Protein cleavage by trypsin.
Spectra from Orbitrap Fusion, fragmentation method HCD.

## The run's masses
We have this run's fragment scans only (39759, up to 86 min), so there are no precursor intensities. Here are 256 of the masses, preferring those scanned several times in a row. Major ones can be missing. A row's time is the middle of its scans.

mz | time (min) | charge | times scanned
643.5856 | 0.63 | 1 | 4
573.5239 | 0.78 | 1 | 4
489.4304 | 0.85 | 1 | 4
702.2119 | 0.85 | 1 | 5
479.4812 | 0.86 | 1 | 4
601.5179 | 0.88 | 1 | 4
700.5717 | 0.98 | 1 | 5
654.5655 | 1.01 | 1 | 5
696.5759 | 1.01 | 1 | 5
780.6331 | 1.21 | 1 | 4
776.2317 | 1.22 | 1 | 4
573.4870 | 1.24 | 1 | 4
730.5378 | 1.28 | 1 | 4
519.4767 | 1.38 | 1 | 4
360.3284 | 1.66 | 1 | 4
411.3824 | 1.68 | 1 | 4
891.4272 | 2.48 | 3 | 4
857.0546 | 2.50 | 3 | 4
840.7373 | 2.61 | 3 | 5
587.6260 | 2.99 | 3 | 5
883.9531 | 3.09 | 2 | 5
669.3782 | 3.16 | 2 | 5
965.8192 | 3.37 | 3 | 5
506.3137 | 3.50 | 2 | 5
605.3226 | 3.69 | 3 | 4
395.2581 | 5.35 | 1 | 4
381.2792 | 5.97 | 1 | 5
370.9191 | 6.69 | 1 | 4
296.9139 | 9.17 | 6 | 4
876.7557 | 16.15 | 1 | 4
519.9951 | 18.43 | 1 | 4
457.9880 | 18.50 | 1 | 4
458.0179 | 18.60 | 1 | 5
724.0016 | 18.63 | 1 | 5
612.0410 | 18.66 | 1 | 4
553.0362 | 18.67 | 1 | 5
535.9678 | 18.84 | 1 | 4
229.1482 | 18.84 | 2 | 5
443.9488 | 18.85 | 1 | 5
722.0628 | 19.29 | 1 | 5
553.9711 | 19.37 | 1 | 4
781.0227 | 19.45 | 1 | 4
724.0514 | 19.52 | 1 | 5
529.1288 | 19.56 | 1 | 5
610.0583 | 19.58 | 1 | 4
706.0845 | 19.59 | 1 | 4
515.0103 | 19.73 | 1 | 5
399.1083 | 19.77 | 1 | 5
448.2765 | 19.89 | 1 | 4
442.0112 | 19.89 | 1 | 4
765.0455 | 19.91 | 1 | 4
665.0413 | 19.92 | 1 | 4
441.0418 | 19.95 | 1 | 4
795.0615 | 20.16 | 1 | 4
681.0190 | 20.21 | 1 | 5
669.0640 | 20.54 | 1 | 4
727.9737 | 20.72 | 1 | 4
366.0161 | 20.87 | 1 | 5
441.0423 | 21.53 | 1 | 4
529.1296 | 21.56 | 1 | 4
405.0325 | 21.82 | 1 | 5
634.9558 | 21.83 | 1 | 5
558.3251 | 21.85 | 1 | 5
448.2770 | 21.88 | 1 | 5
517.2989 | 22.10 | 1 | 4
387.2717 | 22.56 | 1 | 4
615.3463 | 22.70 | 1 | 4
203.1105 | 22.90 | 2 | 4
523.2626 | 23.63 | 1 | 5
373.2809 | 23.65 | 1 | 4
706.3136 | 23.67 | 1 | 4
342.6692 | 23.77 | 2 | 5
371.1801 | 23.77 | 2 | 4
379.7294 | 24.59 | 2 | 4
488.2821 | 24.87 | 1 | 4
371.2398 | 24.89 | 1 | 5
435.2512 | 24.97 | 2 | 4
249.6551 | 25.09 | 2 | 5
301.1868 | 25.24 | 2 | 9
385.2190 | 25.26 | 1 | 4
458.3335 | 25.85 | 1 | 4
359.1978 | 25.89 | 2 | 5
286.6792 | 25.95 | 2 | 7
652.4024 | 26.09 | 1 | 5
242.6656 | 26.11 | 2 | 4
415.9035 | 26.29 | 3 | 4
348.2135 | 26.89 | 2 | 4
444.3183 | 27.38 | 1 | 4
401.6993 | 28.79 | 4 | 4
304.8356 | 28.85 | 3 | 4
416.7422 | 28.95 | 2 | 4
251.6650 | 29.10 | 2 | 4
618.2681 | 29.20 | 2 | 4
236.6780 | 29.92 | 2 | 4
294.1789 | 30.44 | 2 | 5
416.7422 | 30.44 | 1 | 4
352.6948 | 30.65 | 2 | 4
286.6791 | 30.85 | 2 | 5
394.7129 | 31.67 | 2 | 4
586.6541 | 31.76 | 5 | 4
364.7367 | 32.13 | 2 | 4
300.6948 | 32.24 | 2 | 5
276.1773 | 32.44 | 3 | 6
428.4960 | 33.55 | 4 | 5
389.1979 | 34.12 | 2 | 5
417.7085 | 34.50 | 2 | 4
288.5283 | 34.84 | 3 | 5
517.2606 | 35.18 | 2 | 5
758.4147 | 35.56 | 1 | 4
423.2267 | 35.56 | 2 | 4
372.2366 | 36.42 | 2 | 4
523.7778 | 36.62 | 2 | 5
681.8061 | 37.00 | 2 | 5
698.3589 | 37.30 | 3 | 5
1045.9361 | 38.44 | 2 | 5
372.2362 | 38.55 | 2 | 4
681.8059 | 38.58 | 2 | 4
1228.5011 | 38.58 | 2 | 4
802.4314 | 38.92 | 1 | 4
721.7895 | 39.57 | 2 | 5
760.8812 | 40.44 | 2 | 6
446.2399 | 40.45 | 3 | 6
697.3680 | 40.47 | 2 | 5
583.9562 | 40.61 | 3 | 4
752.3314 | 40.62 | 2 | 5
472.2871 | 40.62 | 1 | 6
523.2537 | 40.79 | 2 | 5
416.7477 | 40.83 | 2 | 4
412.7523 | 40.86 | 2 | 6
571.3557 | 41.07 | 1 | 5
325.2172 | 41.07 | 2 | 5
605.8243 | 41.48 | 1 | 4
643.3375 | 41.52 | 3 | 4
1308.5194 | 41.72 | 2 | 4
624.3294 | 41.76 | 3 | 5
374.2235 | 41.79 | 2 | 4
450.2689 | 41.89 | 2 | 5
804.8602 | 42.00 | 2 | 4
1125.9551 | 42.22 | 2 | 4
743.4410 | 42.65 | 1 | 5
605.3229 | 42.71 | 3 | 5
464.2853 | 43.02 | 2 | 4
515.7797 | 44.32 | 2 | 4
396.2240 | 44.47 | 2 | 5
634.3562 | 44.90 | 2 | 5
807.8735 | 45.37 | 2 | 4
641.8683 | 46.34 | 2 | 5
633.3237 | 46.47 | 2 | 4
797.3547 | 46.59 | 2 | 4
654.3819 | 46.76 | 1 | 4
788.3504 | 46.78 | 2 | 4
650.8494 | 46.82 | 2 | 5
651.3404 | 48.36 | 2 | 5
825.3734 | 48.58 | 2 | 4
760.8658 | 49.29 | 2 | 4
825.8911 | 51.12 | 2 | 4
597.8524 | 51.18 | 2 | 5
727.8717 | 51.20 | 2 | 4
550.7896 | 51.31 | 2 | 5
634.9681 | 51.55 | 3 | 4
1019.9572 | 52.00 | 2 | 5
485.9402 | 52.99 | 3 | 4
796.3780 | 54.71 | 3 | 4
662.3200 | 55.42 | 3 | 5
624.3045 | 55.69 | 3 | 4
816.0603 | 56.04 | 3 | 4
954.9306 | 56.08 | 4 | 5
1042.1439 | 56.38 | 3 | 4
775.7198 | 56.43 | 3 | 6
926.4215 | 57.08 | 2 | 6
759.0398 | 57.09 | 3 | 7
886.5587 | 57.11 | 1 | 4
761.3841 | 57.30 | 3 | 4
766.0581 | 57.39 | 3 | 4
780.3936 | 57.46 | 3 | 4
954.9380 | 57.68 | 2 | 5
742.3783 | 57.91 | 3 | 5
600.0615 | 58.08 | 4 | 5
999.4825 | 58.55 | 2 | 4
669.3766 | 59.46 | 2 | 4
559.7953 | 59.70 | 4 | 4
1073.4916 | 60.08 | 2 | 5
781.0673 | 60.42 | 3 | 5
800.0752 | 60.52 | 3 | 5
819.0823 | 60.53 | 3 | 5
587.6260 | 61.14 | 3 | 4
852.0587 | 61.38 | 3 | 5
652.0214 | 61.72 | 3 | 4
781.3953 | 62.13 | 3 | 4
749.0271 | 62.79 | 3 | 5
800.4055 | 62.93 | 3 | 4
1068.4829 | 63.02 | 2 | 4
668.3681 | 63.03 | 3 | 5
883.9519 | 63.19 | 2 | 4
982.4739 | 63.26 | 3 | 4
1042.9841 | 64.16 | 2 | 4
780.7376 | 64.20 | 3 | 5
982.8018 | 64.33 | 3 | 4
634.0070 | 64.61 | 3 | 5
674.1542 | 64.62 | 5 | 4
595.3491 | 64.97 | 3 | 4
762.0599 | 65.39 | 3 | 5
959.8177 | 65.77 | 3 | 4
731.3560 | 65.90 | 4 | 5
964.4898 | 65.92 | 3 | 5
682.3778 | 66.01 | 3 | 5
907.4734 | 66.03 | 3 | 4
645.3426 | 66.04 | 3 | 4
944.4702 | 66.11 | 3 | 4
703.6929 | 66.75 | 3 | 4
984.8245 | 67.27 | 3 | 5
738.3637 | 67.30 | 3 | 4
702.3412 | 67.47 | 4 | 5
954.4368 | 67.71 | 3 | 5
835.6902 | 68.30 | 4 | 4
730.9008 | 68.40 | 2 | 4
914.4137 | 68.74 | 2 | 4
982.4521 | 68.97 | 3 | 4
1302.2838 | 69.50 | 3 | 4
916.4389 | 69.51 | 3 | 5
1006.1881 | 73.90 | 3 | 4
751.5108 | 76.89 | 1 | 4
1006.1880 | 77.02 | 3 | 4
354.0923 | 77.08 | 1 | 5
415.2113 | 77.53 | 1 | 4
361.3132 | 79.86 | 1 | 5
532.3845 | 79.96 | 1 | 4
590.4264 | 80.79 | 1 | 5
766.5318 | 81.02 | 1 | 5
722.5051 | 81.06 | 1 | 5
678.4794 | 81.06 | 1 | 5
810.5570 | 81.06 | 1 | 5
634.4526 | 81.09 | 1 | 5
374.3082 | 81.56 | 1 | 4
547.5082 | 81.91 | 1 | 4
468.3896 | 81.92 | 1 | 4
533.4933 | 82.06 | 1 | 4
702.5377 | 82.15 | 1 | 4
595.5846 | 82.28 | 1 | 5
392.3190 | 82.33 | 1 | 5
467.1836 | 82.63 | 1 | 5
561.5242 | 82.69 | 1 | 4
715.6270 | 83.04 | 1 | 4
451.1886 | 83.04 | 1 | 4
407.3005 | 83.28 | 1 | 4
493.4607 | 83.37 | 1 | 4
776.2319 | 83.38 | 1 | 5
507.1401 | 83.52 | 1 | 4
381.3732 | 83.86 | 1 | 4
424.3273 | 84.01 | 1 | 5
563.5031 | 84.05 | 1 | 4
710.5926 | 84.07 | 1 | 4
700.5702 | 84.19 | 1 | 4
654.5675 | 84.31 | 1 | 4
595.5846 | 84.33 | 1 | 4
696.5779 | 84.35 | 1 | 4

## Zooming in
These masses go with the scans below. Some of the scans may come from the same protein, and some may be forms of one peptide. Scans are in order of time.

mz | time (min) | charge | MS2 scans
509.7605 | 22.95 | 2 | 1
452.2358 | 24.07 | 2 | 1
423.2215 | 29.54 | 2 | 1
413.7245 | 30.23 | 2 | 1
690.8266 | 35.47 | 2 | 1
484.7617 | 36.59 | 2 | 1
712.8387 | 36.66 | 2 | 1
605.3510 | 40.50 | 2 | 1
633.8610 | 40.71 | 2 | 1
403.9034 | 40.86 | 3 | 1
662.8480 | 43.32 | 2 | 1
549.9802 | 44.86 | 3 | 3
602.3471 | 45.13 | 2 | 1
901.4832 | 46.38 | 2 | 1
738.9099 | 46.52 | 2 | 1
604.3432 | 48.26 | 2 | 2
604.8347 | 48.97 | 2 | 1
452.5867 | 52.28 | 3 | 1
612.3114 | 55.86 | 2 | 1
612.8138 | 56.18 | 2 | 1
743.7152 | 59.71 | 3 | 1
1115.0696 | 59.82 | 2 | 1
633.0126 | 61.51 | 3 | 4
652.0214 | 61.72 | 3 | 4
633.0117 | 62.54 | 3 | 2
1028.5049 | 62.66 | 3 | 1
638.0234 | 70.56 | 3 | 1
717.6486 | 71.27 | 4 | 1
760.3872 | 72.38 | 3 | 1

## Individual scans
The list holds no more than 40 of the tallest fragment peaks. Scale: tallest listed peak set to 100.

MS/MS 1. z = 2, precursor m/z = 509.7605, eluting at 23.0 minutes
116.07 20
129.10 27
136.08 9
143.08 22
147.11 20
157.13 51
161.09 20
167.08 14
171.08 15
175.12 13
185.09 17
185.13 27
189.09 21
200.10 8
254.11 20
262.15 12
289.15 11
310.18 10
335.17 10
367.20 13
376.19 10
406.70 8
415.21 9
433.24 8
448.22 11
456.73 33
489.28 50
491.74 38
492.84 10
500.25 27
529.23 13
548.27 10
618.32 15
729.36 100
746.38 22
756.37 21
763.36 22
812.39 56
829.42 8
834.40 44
Peptide: ALASQDGTQK 0.99
Fragment annotation: 147.11 y1, 433.24 y4, 548.27 y5, 763.36 y7, 834.40 y8, 185.13 b2, 129.10 y1-H2O, 157.13 a2

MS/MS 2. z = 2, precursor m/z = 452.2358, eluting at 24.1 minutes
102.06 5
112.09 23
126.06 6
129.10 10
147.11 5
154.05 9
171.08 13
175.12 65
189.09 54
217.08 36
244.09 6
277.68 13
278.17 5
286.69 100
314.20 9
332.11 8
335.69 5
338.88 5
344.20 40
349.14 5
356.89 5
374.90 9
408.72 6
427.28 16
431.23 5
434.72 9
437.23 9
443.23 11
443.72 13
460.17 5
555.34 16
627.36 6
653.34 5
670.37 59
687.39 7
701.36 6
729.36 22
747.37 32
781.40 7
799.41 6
Peptide: SEDQLRR 0.99
Fragment annotation: 175.12 y1, 286.69 y4++, 687.39 y5, 344.20 y5++, 408.72 y6++, 217.08 b2, 332.11 b3, 460.17 b4, 729.36 b6, 314.20 y2-NH3, 427.28 y3-NH3, 555.34 y4-NH3, 278.17 y4-NH3++, 670.37 y5-NH3, 335.69 y5-NH3++, 799.41 y6-NH3, 189.09 a2, 701.36 a6, 443.23 parent-H2O++, 443.72 parent-NH3++, 244.09 internal-DQ, 102.06 immonium E, 112.09 immonium R-NH3

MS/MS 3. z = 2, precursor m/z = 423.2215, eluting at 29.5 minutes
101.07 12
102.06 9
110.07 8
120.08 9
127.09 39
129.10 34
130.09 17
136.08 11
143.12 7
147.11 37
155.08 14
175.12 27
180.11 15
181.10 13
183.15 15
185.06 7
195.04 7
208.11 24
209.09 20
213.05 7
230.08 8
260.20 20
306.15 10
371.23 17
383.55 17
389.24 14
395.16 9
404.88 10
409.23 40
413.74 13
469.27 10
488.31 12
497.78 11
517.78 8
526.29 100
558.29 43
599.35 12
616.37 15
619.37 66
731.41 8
Peptide: DNQVELK 0.99
Fragment annotation: 147.11 y1, 260.20 y2, 389.24 y3, 488.31 y4, 616.37 y5, 230.08 b2, 129.10 y1-H2O, 130.09 y1-NH3, 371.23 y3-H2O, 599.35 y5-NH3, 213.05 b2-NH3, 101.07 immonium Q, 102.06 immonium E

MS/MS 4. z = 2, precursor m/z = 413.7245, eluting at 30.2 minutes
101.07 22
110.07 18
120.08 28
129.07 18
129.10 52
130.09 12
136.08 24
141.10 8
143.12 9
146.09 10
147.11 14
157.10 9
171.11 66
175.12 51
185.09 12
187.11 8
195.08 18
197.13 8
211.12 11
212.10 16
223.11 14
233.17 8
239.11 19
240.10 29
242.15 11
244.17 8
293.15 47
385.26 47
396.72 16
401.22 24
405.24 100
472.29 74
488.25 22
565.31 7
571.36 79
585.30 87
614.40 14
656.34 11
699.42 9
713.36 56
Peptide: LGAPSPER 0.99
Fragment annotation: 175.12 y1, 401.22 y3, 488.25 y4, 585.30 y5, 293.15 y5++, 656.34 y6, 713.36 y7, 171.11 b2, 242.15 b3, 143.12 a2

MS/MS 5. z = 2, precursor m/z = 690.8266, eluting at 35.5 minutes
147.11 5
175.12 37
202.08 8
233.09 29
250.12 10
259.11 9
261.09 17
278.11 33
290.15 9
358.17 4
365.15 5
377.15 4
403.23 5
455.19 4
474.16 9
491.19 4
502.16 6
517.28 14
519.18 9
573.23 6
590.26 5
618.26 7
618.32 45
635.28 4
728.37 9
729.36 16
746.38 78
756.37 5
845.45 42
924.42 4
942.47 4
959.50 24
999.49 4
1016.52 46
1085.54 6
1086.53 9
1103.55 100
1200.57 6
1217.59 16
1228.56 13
Peptide: YNSGNVQTNLDR 0.99
Fragment annotation: 175.12 y1, 290.15 y2, 403.23 y3, 517.28 y4, 618.32 y5, 746.38 y6, 845.45 y7, 959.50 y8, 1016.52 y9, 1103.55 y10, 1217.59 y11, 278.11 b2, 365.15 b3, 635.28 b6, 728.37 y6-H2O, 729.36 y6-NH3, 942.47 y8-NH3, 999.49 y9-NH3, 1085.54 y10-H2O, 1086.53 y10-NH3, 1200.57 y11-NH3, 261.09 b2-NH3, 519.18 b5-NH3, 618.26 b6-NH3, 250.12 a2, 202.08 internal-NS, 259.11 internal-NSG, 358.17 internal-SGNV

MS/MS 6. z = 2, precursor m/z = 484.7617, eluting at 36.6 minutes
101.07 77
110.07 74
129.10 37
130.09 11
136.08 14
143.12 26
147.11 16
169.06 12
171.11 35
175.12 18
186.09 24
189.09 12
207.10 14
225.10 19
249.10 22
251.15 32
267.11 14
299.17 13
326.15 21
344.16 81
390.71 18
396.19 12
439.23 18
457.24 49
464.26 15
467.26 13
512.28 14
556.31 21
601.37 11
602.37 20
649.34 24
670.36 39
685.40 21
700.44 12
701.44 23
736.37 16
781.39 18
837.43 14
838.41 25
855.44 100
Peptide: LGQNVLHST 0.99
Fragment annotation: 207.10 y2, 344.16 y3, 457.24 y4, 556.31 y5, 670.36 y6, 855.44 y8, 171.11 b2, 299.17 b3, 512.28 b5, 189.09 y2-H2O, 326.15 y3-H2O, 439.23 y4-H2O, 781.39 y7-NH3, 390.71 y7-H2O++, 837.43 y8-H2O, 838.41 y8-NH3, 396.19 b4-NH3, 143.12 a2, 186.09 internal-GQ, 225.10 internal-HS, 251.15 internal-LH, 464.26 internal-NVLH, 101.07 immonium Q, 110.07 immonium H

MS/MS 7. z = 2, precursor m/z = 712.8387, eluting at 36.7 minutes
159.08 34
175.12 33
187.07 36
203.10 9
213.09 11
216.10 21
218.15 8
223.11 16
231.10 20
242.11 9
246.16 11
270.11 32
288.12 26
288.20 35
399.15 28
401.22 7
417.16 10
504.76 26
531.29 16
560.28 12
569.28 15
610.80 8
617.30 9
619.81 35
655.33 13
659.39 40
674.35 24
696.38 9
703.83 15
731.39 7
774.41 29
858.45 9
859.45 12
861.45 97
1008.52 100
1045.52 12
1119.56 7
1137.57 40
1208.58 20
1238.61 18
Peptide: DATEFSDKNEIR 0.99
Fragment annotation: 175.12 y1, 288.20 y2, 531.29 y4, 659.39 y5, 774.41 y6, 861.45 y7, 1008.52 y8, 504.76 y8++, 1137.57 y9, 569.28 y9++, 1238.61 y10, 619.81 y10++, 655.33 y11++, 187.07 b2, 288.12 b3, 417.16 b4, 560.28 y9-H2O++, 610.80 y10-H2O++, 270.11 b3-H2O, 399.15 b4-H2O, 159.08 a2, 703.83 parent-H2O++, 203.10 internal-TE-CO, 213.09 internal-TE-H2O, 231.10 internal-TE

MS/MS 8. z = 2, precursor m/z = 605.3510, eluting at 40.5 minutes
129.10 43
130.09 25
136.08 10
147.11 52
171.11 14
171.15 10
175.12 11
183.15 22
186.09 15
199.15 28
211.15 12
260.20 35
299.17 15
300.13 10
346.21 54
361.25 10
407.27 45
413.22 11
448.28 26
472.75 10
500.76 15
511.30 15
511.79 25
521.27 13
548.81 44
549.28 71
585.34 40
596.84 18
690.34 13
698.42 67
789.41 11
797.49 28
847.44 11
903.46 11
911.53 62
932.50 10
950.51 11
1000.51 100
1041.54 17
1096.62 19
Against scan 6, this peptide measures about 241.18 Da heavier. Shared peaks include that scan's b2 and b3. Moved by the same mass: scan 6's y2 to 448.28 (y4 here), y3 to 585.34 (y5 here), y4 to 698.42 (y6 here), y5 to 797.49 (y7 here), y6 to 911.53 (y8 here).
Peptide: LGQNVLHSTLK 0.99
Fragment annotation: 147.11 y1, 260.20 y2, 361.25 y3, 448.28 y4, 585.34 y5, 698.42 y6, 797.49 y7, 911.53 y8, 1096.62 y10, 548.81 y10++, 171.11 b2, 299.17 b3, 413.22 b4, 950.51 b9, 129.10 y1-H2O, 130.09 y1-NH3, 511.30 y9-H2O++, 511.79 y9-NH3++, 932.50 b9-H2O, 596.84 parent-NH3++, 186.09 internal-GQ, 300.13 internal-GQN

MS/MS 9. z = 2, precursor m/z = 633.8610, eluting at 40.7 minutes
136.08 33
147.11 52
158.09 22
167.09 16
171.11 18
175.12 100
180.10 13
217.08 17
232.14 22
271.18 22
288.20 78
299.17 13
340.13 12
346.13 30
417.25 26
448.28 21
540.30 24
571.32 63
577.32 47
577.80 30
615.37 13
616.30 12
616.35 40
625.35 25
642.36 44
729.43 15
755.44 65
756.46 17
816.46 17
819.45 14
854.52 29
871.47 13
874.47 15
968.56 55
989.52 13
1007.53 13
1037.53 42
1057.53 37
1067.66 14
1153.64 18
Compared with scan 8, this peptide measures about 57.02 Da heavier. Recurring here: scan 8's b2, b3, y1 and y4. Moved by the same mass: that scan's b9 to 1007.53, y5 to 642.36, y6 to 755.44, y7 to 854.52, y8 to 968.56.
Peptide: LGQNVLH[+57.0215]STLK 0.90
Fragment annotation: 147.11 y1, 448.28 y4, 642.36 y5, 755.44 y6, 854.52 y7, 968.56 y8, 1153.64 y10, 577.32 y10++, 171.11 b2, 299.17 b3, 819.45 b7, 1007.53 b9, 540.30 y9-NH3++, 989.52 b9-H2O, 271.18 a3, 625.35 parent-NH3++

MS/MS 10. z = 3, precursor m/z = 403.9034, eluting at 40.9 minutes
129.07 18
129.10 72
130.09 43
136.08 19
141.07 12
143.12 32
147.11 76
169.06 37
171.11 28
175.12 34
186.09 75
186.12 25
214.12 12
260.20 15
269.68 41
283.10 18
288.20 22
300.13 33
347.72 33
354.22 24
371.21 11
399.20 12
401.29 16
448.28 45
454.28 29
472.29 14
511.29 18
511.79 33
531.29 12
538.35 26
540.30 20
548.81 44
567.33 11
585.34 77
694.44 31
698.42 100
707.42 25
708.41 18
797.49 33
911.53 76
The same neutral mass as scan 8, in a different charge state and at about the same time. Recurring here: scan 8's y1, y2, y4, y5, y6, y7, y8 and y10++.
Peptide: LGQNVLHSTLK 0.99
Fragment annotation: 147.11 y1, 260.20 y2, 448.28 y4, 585.34 y5, 698.42 y6, 797.49 y7, 911.53 y8, 548.81 y10++, 171.11 b2, 129.10 y1-H2O, 130.09 y1-NH3, 567.33 y5-H2O, 511.29 y9-H2O++, 511.79 y9-NH3++, 540.30 y10-NH3++, 143.12 a2, 186.09 internal-GQ, 186.12 internal-NV-CO, 214.12 internal-NV, 300.13 internal-GQN, 399.20 internal-GQNV

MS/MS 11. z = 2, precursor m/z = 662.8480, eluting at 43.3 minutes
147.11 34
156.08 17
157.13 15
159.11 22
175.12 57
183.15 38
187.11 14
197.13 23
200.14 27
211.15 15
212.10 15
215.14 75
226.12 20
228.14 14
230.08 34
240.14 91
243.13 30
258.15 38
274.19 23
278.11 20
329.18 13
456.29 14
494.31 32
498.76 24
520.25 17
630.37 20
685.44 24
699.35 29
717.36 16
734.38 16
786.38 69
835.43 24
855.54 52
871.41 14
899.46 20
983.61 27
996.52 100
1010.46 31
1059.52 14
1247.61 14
Peptide: GSLAPISGTVQSAH 0.90
Fragment annotation: 156.08 y1, 699.35 y7, 786.38 y8, 899.46 y9, 996.52 y10, 498.76 y10++, 258.15 b3, 329.18 b4, 240.14 b3-H2O

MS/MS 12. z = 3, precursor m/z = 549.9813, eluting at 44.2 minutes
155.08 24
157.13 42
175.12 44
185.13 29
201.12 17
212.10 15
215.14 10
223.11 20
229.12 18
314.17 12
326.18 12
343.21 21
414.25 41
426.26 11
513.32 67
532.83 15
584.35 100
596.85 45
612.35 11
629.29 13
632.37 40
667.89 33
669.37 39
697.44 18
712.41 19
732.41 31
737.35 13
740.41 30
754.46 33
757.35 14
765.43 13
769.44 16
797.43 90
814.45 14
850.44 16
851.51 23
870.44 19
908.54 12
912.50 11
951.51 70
Peptide: RALEAAGAGPGLAVAPAR 0.99
Fragment annotation: 175.12 y1, 343.21 y3, 414.25 y4, 513.32 y5, 584.35 y6, 697.44 y7, 754.46 y8, 851.51 y9, 426.26 y9++, 908.54 y10, 612.35 b6, 669.37 b7, 740.41 b8, 797.43 b9, 951.51 b11, 326.18 y3-NH3, 712.41 a8, 769.44 a9, 155.08 internal-GP, 157.13 internal-AL-CO, 185.13 internal-AL, 212.10 internal-GPG, 314.17 internal-ALE

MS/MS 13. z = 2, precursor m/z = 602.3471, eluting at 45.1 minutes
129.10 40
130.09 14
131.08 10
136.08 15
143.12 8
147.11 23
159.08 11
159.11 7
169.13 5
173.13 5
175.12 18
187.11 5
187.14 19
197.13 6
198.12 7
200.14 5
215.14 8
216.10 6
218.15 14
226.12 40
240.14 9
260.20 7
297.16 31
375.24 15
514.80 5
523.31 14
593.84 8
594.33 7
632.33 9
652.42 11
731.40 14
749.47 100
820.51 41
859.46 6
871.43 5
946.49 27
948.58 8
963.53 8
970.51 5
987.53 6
Peptide: SAPQAPPALPVR 0.99
Fragment annotation: 175.12 y1, 652.42 y6, 749.47 y7, 375.24 y7++, 820.51 y8, 948.58 y9, 523.31 y10++, 159.08 b2, 514.80 y10-NH3++, 131.08 a2, 593.84 parent-NH3++, 169.13 internal-PV-CO, 197.13 internal-PV, 198.12 internal-PQ-CO, 226.12 internal-PQ, 297.16 internal-APQ

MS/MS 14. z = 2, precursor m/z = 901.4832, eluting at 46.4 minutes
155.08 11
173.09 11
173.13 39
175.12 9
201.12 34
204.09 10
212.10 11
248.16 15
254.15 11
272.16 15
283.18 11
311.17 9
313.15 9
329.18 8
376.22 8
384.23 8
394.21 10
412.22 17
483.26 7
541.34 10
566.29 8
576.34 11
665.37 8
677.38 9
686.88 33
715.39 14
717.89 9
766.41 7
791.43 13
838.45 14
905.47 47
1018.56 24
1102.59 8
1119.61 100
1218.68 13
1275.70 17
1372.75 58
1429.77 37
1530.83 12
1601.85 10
Peptide: TVATGPGVTINNTSLQTK 0.99
Fragment annotation: 248.16 y2, 376.22 y3, 576.34 y5, 677.38 y6, 791.43 y7, 905.47 y8, 1018.56 y9, 1119.61 y10, 1218.68 y11, 1275.70 y12, 1372.75 y13, 686.88 y13++, 1429.77 y14, 715.39 y14++, 1530.83 y15, 1601.85 y16, 201.12 b2, 272.16 b3, 254.15 b3-H2O, 412.22 b5-H2O, 566.29 b7-H2O, 665.37 b8-H2O, 766.41 b9-H2O, 173.13 a2, 155.08 internal-GP, 173.09 internal-AT, 212.10 internal-GPG, 311.17 internal-GPGV, 313.15 internal-TGPG, 329.18 internal-TIN

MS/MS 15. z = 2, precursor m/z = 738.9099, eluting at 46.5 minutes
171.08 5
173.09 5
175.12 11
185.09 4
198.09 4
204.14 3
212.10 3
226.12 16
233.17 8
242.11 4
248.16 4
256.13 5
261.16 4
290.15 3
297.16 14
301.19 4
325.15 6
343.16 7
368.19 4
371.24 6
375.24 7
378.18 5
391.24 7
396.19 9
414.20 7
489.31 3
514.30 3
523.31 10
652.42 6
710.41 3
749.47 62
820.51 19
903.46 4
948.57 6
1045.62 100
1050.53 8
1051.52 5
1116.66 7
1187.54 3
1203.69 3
Compared with scan 13, this peptide measures about 273.13 Da heavier. Shared peaks include that scan's y1, y6, y7, y7++, y8, y9 and y10++.
Peptide: ATTSAPQAPPALPVR 0.99
Fragment annotation: 175.12 y1, 371.24 y3, 652.42 y6, 749.47 y7, 375.24 y7++, 820.51 y8, 948.57 y9, 1045.62 y10, 523.31 y10++, 1116.66 y11, 1203.69 y12, 173.09 b2, 256.13 b3-H2O, 343.16 b4-H2O, 414.20 b5-H2O, 226.12 internal-PQ, 297.16 internal-APQ, 368.19 internal-APQA

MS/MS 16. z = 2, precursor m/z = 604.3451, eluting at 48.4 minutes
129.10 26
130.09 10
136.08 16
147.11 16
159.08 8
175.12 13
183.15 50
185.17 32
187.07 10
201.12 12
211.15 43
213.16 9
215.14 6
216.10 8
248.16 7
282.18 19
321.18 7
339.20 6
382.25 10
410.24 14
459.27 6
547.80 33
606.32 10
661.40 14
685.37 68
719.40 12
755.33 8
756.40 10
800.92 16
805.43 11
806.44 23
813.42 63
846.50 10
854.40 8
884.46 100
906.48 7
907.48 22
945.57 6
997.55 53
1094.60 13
Peptide: IPLAGAPEIGNR 0.99
Fragment annotation: 175.12 y1, 459.27 y4, 685.37 y6, 756.40 y7, 813.42 y8, 884.46 y9, 997.55 y10, 1094.60 y11, 547.80 y11++, 211.15 b2, 183.15 a2, 282.18 internal-PLA, 339.20 internal-PLAG, 410.24 internal-PLAGA

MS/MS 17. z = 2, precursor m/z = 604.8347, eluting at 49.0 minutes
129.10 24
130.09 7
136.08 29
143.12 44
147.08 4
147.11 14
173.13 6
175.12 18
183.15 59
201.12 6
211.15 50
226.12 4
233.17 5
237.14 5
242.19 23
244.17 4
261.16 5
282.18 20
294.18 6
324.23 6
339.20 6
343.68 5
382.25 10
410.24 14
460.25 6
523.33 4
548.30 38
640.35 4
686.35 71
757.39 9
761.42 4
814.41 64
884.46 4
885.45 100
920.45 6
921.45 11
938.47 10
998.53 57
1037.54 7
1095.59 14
Relative to scan 16, the neutral mass is about 0.98 Da heavier. The peaks in common include that scan's b2 and y1. Shifted by that mass: that scan's y4 to 460.25, y6 to 686.35, y7 to 757.39, y8 to 814.41, y9 to 885.45.
Peptide: IPLAGAPEIGN[+0.9840]R 0.95
Fragment annotation: 175.12 y1, 460.25 y4, 686.35 y6, 343.68 y6++, 757.39 y7, 814.41 y8, 885.45 y9, 998.53 y10, 1095.59 y11, 548.30 y11++, 211.15 b2, 324.23 b3, 523.33 b6, 183.15 a2, 226.12 internal-GAP, 282.18 internal-PLA, 339.20 internal-PLAG, 410.24 internal-PLAGA

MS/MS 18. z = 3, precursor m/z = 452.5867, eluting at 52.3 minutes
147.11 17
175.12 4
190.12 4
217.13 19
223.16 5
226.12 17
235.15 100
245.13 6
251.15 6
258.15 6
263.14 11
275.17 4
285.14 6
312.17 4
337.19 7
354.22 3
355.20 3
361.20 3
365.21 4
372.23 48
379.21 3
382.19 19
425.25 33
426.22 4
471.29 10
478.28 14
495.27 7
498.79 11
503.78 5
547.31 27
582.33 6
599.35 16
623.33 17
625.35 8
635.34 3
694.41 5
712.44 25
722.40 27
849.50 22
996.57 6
Peptide: YVPFHIQVPQK 0.99
Fragment annotation: 147.11 y1, 275.17 y2, 372.23 y3, 471.29 y4, 599.35 y5, 712.44 y6, 849.50 y7, 425.25 y7++, 996.57 y8, 498.79 y8++, 547.31 y9++, 365.21 y9+++, 263.14 b2, 379.21 b6++, 258.15 y2-NH3, 354.22 y3-H2O, 355.20 y3-NH3, 582.33 y5-NH3, 245.13 b2-H2O, 235.15 a2, 223.16 internal-HI-CO, 226.12 internal-PQ, 251.15 internal-HI, 285.14 internal-FH, 382.19 internal-PFH, 478.28 internal-HIQV, 495.27 internal-PFHI, 623.33 internal-PFHIQ, 722.40 internal-PFHIQV

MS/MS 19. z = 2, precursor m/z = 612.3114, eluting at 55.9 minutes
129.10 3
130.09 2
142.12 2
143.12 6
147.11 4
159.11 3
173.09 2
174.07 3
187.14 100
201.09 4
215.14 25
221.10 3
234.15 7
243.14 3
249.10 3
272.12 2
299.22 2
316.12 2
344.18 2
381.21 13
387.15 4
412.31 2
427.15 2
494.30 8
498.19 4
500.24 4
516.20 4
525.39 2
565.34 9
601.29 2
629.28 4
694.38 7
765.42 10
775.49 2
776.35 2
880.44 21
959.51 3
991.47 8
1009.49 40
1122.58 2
Peptide: TLEDAEALFSK 0.99
Fragment annotation: 147.11 y1, 234.15 y2, 381.21 y3, 494.30 y4, 565.34 y5, 694.38 y6, 765.42 y7, 880.44 y8, 1009.49 y9, 1122.58 y10, 215.14 b2, 344.18 b3, 129.10 y1-H2O, 130.09 y1-NH3, 991.47 y9-H2O, 187.14 a2, 173.09 internal-AE-CO, 201.09 internal-AE, 243.14 internal-LE, 272.12 internal-AEA, 316.12 internal-EDA, 387.15 internal-DAEA

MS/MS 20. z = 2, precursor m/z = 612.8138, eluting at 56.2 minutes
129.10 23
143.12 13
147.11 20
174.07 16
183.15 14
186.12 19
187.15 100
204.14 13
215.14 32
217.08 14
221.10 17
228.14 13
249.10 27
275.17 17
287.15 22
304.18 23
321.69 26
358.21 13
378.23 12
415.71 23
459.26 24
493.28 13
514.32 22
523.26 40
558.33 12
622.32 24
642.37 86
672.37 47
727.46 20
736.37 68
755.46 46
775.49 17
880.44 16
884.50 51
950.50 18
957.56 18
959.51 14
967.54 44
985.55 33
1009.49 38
Peptide: TLEDAEALFSK as its M+1 isotope 0.60
Fragment annotation: 147.11 y1, 880.44 y8, 1009.49 y9, 215.14 b2, 129.10 y1-H2O, 187.15 a2

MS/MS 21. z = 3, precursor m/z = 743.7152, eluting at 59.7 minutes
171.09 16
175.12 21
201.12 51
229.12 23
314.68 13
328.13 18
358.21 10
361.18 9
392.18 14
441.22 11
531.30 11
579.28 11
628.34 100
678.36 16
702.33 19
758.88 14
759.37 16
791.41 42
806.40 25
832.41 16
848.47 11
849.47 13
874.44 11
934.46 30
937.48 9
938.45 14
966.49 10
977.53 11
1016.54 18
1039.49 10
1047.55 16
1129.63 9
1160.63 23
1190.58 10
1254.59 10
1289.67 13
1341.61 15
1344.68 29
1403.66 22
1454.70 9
Peptide: LGQGPLFINSAHDLDINYNK 0.60
Fragment annotation: 1403.66 y12, 702.33 y12++, 758.88 y13++, 832.41 y14++, 937.48 y16++, 759.37 y13++ M+1

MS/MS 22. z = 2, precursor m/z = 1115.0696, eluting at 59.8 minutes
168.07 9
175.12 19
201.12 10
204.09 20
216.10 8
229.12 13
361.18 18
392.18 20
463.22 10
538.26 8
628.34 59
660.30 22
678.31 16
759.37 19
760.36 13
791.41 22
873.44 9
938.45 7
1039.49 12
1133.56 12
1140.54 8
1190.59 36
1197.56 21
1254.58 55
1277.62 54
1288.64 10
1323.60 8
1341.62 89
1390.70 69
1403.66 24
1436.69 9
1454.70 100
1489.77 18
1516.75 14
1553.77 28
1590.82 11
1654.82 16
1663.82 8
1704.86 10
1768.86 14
Peptide: LGQGPLFINSAHDLDINYNK 0.60
Fragment annotation: 538.26 y4, 1403.66 y12, 1516.75 y13, 1663.82 y14
Likely co-fragmented peptide: DLYANTVLSGGTTM[+15.9949]YPGIADR (2+), giving 175.12 y1, 229.12 b2, 361.18 y3, 392.18 b3, 463.22 b4, 628.34 y6, 678.31 b6, 791.41 y7, 938.45 y8, 1039.49 y9, 1140.54 y10, 1197.56 y11, 1254.58 y12, 1341.62 y13, 1454.70 y14, 1553.77 y15, 1654.82 y16, 1768.86 y17

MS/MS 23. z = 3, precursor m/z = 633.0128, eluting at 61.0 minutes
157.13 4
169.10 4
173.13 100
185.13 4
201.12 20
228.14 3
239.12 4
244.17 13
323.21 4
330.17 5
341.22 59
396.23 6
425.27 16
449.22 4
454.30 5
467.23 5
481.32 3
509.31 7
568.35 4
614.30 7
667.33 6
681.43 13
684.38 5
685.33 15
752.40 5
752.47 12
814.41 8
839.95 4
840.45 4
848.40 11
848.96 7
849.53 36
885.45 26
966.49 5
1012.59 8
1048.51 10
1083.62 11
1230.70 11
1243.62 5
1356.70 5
Peptide: SIEVTHFAYPALNLPPK 0.99
Fragment annotation: 244.17 y2, 341.22 y3, 454.30 y4, 568.35 y5, 681.43 y6, 752.47 y7, 849.53 y8, 425.27 y8++, 1012.59 y9, 1083.62 y10, 1230.70 y11, 684.38 y12++, 848.96 y15++, 201.12 b2, 330.17 b3, 814.41 b7, 885.45 b8, 1048.51 b9, 323.21 y3-H2O, 839.95 y15-H2O++, 840.45 y15-NH3++, 173.13 a2, 157.13 internal-AL-CO, 169.10 internal-PA, 185.13 internal-AL, 228.14 internal-LN, 239.12 internal-TH, 396.23 internal-PALN, 467.23 internal-EVTH, 509.31 internal-PALNL

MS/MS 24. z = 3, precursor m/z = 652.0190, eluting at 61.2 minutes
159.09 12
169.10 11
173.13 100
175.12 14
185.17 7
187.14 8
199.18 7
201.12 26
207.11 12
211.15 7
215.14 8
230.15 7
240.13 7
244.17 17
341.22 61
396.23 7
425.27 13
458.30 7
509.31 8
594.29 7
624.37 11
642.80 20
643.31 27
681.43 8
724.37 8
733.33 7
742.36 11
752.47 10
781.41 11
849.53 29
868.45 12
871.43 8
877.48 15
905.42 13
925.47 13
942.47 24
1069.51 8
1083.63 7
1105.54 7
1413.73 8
Relative to scan 23, the neutral mass is about 57.02 Da heavier. Shared peaks include scan 23's b2, y2, y3, y6, y7, y8, y8++ and y10. Shifted by that mass, divided by the ion's charge: scan 23's b7 to 871.43, b8 to 942.47, b9 to 1105.54, y15++ to 877.48.
Peptide: SIEVTH[+57.0215]FAYPALNLPPK 0.55; SIE[+57.0215]VTHFAYPALNLPPK 0.15
These differ only in where the modification sits.
Fragment annotation (best match): 244.17 y2, 341.22 y3, 681.43 y6, 752.47 y7, 849.53 y8, 425.27 y8++, 1083.63 y10, 877.48 y15++, 201.12 b2, 724.37 b6, 871.43 b7, 942.47 b8, 1105.54 b9, 173.13 a2, 169.10 internal-PA, 211.15 internal-LP, 396.23 internal-PALN, 509.31 internal-PALNL

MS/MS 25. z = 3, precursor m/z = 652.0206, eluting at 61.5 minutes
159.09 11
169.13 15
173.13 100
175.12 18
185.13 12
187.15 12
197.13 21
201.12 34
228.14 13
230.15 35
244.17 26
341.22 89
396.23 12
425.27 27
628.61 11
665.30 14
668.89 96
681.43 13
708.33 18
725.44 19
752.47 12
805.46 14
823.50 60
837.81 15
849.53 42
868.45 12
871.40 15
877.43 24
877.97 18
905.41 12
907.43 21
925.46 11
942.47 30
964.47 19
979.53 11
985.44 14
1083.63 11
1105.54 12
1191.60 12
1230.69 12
Relative to scan 23, this peptide measures about 57.02 Da heavier. The peaks in common include that scan's y2, y3, y6, y7, y8, y8++, y10 and y11. Moved by the same mass: scan 23's b8 to 942.47, b9 to 1105.54.
Peptide: SIEVTH[+57.0215]FAYPALNLPPK 0.55; SIE[+57.0215]VTHFAYPALNLPPK 0.15
These differ only in where the modification sits.
Fragment annotation (best match): 244.17 y2, 341.22 y3, 681.43 y6, 752.47 y7, 849.53 y8, 425.27 y8++, 1083.63 y10, 1230.69 y11, 201.12 b2, 942.47 b8, 1105.54 b9, 173.13 a2, 185.13 internal-AL, 228.14 internal-LN, 396.23 internal-PALN

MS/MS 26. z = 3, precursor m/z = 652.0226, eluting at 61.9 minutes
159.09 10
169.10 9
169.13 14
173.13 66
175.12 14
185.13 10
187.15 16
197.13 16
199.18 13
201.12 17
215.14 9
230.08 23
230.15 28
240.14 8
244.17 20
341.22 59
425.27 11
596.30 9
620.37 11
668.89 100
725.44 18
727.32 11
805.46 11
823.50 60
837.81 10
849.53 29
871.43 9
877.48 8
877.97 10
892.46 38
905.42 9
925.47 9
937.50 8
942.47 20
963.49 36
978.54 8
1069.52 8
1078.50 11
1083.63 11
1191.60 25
Peptide: no confident match

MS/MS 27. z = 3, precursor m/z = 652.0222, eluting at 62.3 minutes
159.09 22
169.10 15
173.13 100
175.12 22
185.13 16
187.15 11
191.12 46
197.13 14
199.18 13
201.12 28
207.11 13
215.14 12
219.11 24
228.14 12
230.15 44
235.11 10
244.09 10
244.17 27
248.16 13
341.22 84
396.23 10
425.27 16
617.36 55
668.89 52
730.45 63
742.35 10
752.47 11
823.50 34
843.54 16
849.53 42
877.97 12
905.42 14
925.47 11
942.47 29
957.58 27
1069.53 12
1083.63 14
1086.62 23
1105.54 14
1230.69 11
Against scan 23, this peptide measures about 57.03 Da heavier. Recurring here: that scan's b2, y2, y3, y7, y8, y8++, y10 and y11. Shifted by that mass: scan 23's b8 to 942.47, b9 to 1105.54.
Peptide: SIEVTH[+57.0215]FAYPALNLPPK 0.55; SIE[+57.0215]VTHFAYPALNLPPK 0.15
These differ only in where the modification sits.
Fragment annotation (best match): 244.17 y2, 341.22 y3, 752.47 y7, 849.53 y8, 425.27 y8++, 1083.63 y10, 1230.69 y11, 201.12 b2, 942.47 b8, 1105.54 b9, 173.13 a2, 396.23 internal-PALN

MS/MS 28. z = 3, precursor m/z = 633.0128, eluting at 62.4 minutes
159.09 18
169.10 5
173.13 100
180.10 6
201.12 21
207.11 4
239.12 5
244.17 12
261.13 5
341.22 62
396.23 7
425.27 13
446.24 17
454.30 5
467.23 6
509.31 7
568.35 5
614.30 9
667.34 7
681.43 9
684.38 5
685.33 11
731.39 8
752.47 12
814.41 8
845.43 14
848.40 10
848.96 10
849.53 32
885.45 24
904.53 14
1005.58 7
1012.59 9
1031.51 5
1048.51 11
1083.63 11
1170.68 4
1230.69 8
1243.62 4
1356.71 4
The same precursor as scan 23. Shared peaks include scan 23's y7, y8, y8++, y9, y10, y11, y12++ and y15++.
Peptide: SIEVTHFAYPALNLPPK 0.99
Fragment annotation: 244.17 y2, 341.22 y3, 454.30 y4, 568.35 y5, 681.43 y6, 752.47 y7, 849.53 y8, 425.27 y8++, 1012.59 y9, 1083.63 y10, 1230.69 y11, 684.38 y12++, 848.96 y15++, 201.12 b2, 814.41 b7, 885.45 b8, 1048.51 b9, 173.13 a2, 169.10 internal-PA, 239.12 internal-TH, 396.23 internal-PALN, 467.23 internal-EVTH, 509.31 internal-PALNL

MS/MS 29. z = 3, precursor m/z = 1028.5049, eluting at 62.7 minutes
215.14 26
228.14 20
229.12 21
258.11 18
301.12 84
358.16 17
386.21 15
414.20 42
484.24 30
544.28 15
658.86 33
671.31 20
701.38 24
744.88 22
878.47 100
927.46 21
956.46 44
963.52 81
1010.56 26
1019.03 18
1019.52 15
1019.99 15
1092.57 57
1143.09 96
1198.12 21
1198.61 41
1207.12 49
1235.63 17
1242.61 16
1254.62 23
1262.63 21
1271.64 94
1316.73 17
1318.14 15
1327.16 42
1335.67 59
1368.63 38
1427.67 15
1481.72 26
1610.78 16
Peptide: DANLQEQTEEGLPAVGDEQLARW[+15.9949]LQTR 0.35
Fragment annotation: 658.86 y10++, 744.88 y12++, 878.47 y15++, 963.52 y17++, 1092.57 y19++, 1143.09 y20++, 1207.12 y21++, 1271.64 y22++, 1335.67 y23++, 301.12 b3, 414.20 b4, 671.31 b6, 701.38 y5-H2O, 1019.03 y18-H2O++, 1019.52 y18-NH3++, 1198.12 y21-H2O++, 1198.61 y21-NH3++, 1262.63 y22-H2O++, 1327.16 y23-NH3++, 386.21 a4, 228.14 internal-NL, 258.11 internal-QE

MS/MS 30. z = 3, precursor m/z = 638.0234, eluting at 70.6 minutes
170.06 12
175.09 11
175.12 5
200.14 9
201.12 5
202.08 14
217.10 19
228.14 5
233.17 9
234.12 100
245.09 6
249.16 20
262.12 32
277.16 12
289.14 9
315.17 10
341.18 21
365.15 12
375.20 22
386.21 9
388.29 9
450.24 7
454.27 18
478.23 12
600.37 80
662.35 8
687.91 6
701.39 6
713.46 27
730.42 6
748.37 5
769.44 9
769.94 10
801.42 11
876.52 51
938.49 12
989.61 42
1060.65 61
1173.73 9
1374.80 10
Peptide: NFLYSNIALYLPDKLK 0.99
Fragment annotation: 388.29 y3, 600.37 y5, 713.46 y6, 876.52 y7, 989.61 y8, 1060.65 y9, 1173.73 y10, 1374.80 y12, 687.91 y12++, 769.44 y13++, 262.12 b2, 375.20 b3, 245.09 b2-NH3, 234.12 a2, 200.14 internal-NI-CO, 202.08 internal-SN, 228.14 internal-NI, 249.16 internal-LY-CO, 277.16 internal-LY, 315.17 internal-SNI, 341.18 internal-PDK, 365.15 internal-YSN, 386.21 internal-SNIA, 454.27 internal-LPDK, 478.23 internal-LYSN, 769.94 y13++ M+1

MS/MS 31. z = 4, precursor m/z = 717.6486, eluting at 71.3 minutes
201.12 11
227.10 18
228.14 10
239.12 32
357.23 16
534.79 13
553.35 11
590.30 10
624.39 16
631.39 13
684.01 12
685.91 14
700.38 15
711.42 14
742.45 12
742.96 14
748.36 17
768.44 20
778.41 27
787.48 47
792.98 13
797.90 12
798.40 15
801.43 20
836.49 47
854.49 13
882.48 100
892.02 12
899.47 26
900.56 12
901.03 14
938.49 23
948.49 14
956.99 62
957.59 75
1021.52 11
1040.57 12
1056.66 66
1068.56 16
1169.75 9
Peptide: SLRPVASGNWQSTLNSIVGLGVQSLKR 0.99
Fragment annotation: 631.39 y5, 787.48 y7, 957.59 y9, 1056.66 y10, 1169.75 y11, 685.91 y13++, 742.45 y14++, 792.98 y15++, 836.49 y16++, 201.12 b2, 357.23 b3, 553.35 b5, 624.39 b6, 711.42 b7, 768.44 b8, 882.48 b9, 1068.56 b10, 534.79 b10++, 892.02 y17-NH3++, 590.30 b11-NH3++, 797.90 b15-NH3++, 854.49 a9, 1040.57 a10, 228.14 internal-LN, 742.96 y14++ M+1, 798.40 b15-NH3++ M+1

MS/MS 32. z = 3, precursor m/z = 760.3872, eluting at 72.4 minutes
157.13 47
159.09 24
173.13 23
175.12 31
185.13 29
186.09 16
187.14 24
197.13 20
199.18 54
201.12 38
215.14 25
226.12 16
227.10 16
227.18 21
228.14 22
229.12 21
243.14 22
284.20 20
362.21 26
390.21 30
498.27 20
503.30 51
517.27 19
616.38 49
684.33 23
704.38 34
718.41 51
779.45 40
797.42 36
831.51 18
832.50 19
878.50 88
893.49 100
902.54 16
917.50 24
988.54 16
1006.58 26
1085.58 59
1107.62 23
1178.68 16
Peptide: ALGQEDTGSLEATLNYLLTNR 0.90
Fragment annotation: 175.12 y1, 390.21 y3, 503.30 y4, 616.38 y5, 779.45 y6, 893.49 y7, 1006.58 y8, 1107.62 y9, 185.13 b2, 157.13 a2

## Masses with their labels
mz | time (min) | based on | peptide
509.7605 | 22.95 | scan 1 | ALASQDGTQK
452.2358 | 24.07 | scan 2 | SEDQLRR
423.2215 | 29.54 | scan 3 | DNQVELK
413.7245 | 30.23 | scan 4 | LGAPSPER
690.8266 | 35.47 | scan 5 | YNSGNVQTNLDR
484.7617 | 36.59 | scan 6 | LGQNVLHST
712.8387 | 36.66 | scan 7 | DATEFSDKNEIR
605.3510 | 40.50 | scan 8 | LGQNVLHSTLK
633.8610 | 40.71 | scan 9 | LGQNVLH[+57.0215]STLK
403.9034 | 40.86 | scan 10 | LGQNVLHSTLK
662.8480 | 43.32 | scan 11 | GSLAPISGTVQSAH
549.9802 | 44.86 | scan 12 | RALEAAGAGPGLAVAPAR
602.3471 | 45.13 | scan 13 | SAPQAPPALPVR
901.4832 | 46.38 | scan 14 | TVATGPGVTINNTSLQTK
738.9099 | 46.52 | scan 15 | ATTSAPQAPPALPVR
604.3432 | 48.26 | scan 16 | IPLAGAPEIGNR
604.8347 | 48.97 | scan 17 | IPLAGAPEIGN[+0.9840]R
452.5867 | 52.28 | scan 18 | YVPFHIQVPQK
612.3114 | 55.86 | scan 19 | TLEDAEALFSK
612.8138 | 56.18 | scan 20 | TLEDAEALFSK as its M+1 isotope (uncertain)
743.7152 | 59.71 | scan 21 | LGQGPLFINSAHDLDINYNK (uncertain)
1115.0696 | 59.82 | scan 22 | LGQGPLFINSAHDLDINYNK (uncertain)
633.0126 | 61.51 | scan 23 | SIEVTHFAYPALNLPPK
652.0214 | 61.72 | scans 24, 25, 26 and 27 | SIEVTH[+57.0215]FAYPALNLPPK (uncertain)
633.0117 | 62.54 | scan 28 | SIEVTHFAYPALNLPPK
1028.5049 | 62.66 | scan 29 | DANLQEQTEEGLPAVGDEQLARW[+15.9949]LQTR (only a guess)
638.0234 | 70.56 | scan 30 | NFLYSNIALYLPDKLK
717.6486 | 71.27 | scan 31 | SLRPVASGNWQSTLNSIVGLGVQSLKR
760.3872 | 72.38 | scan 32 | ALGQEDTGSLEATLNYLLTNR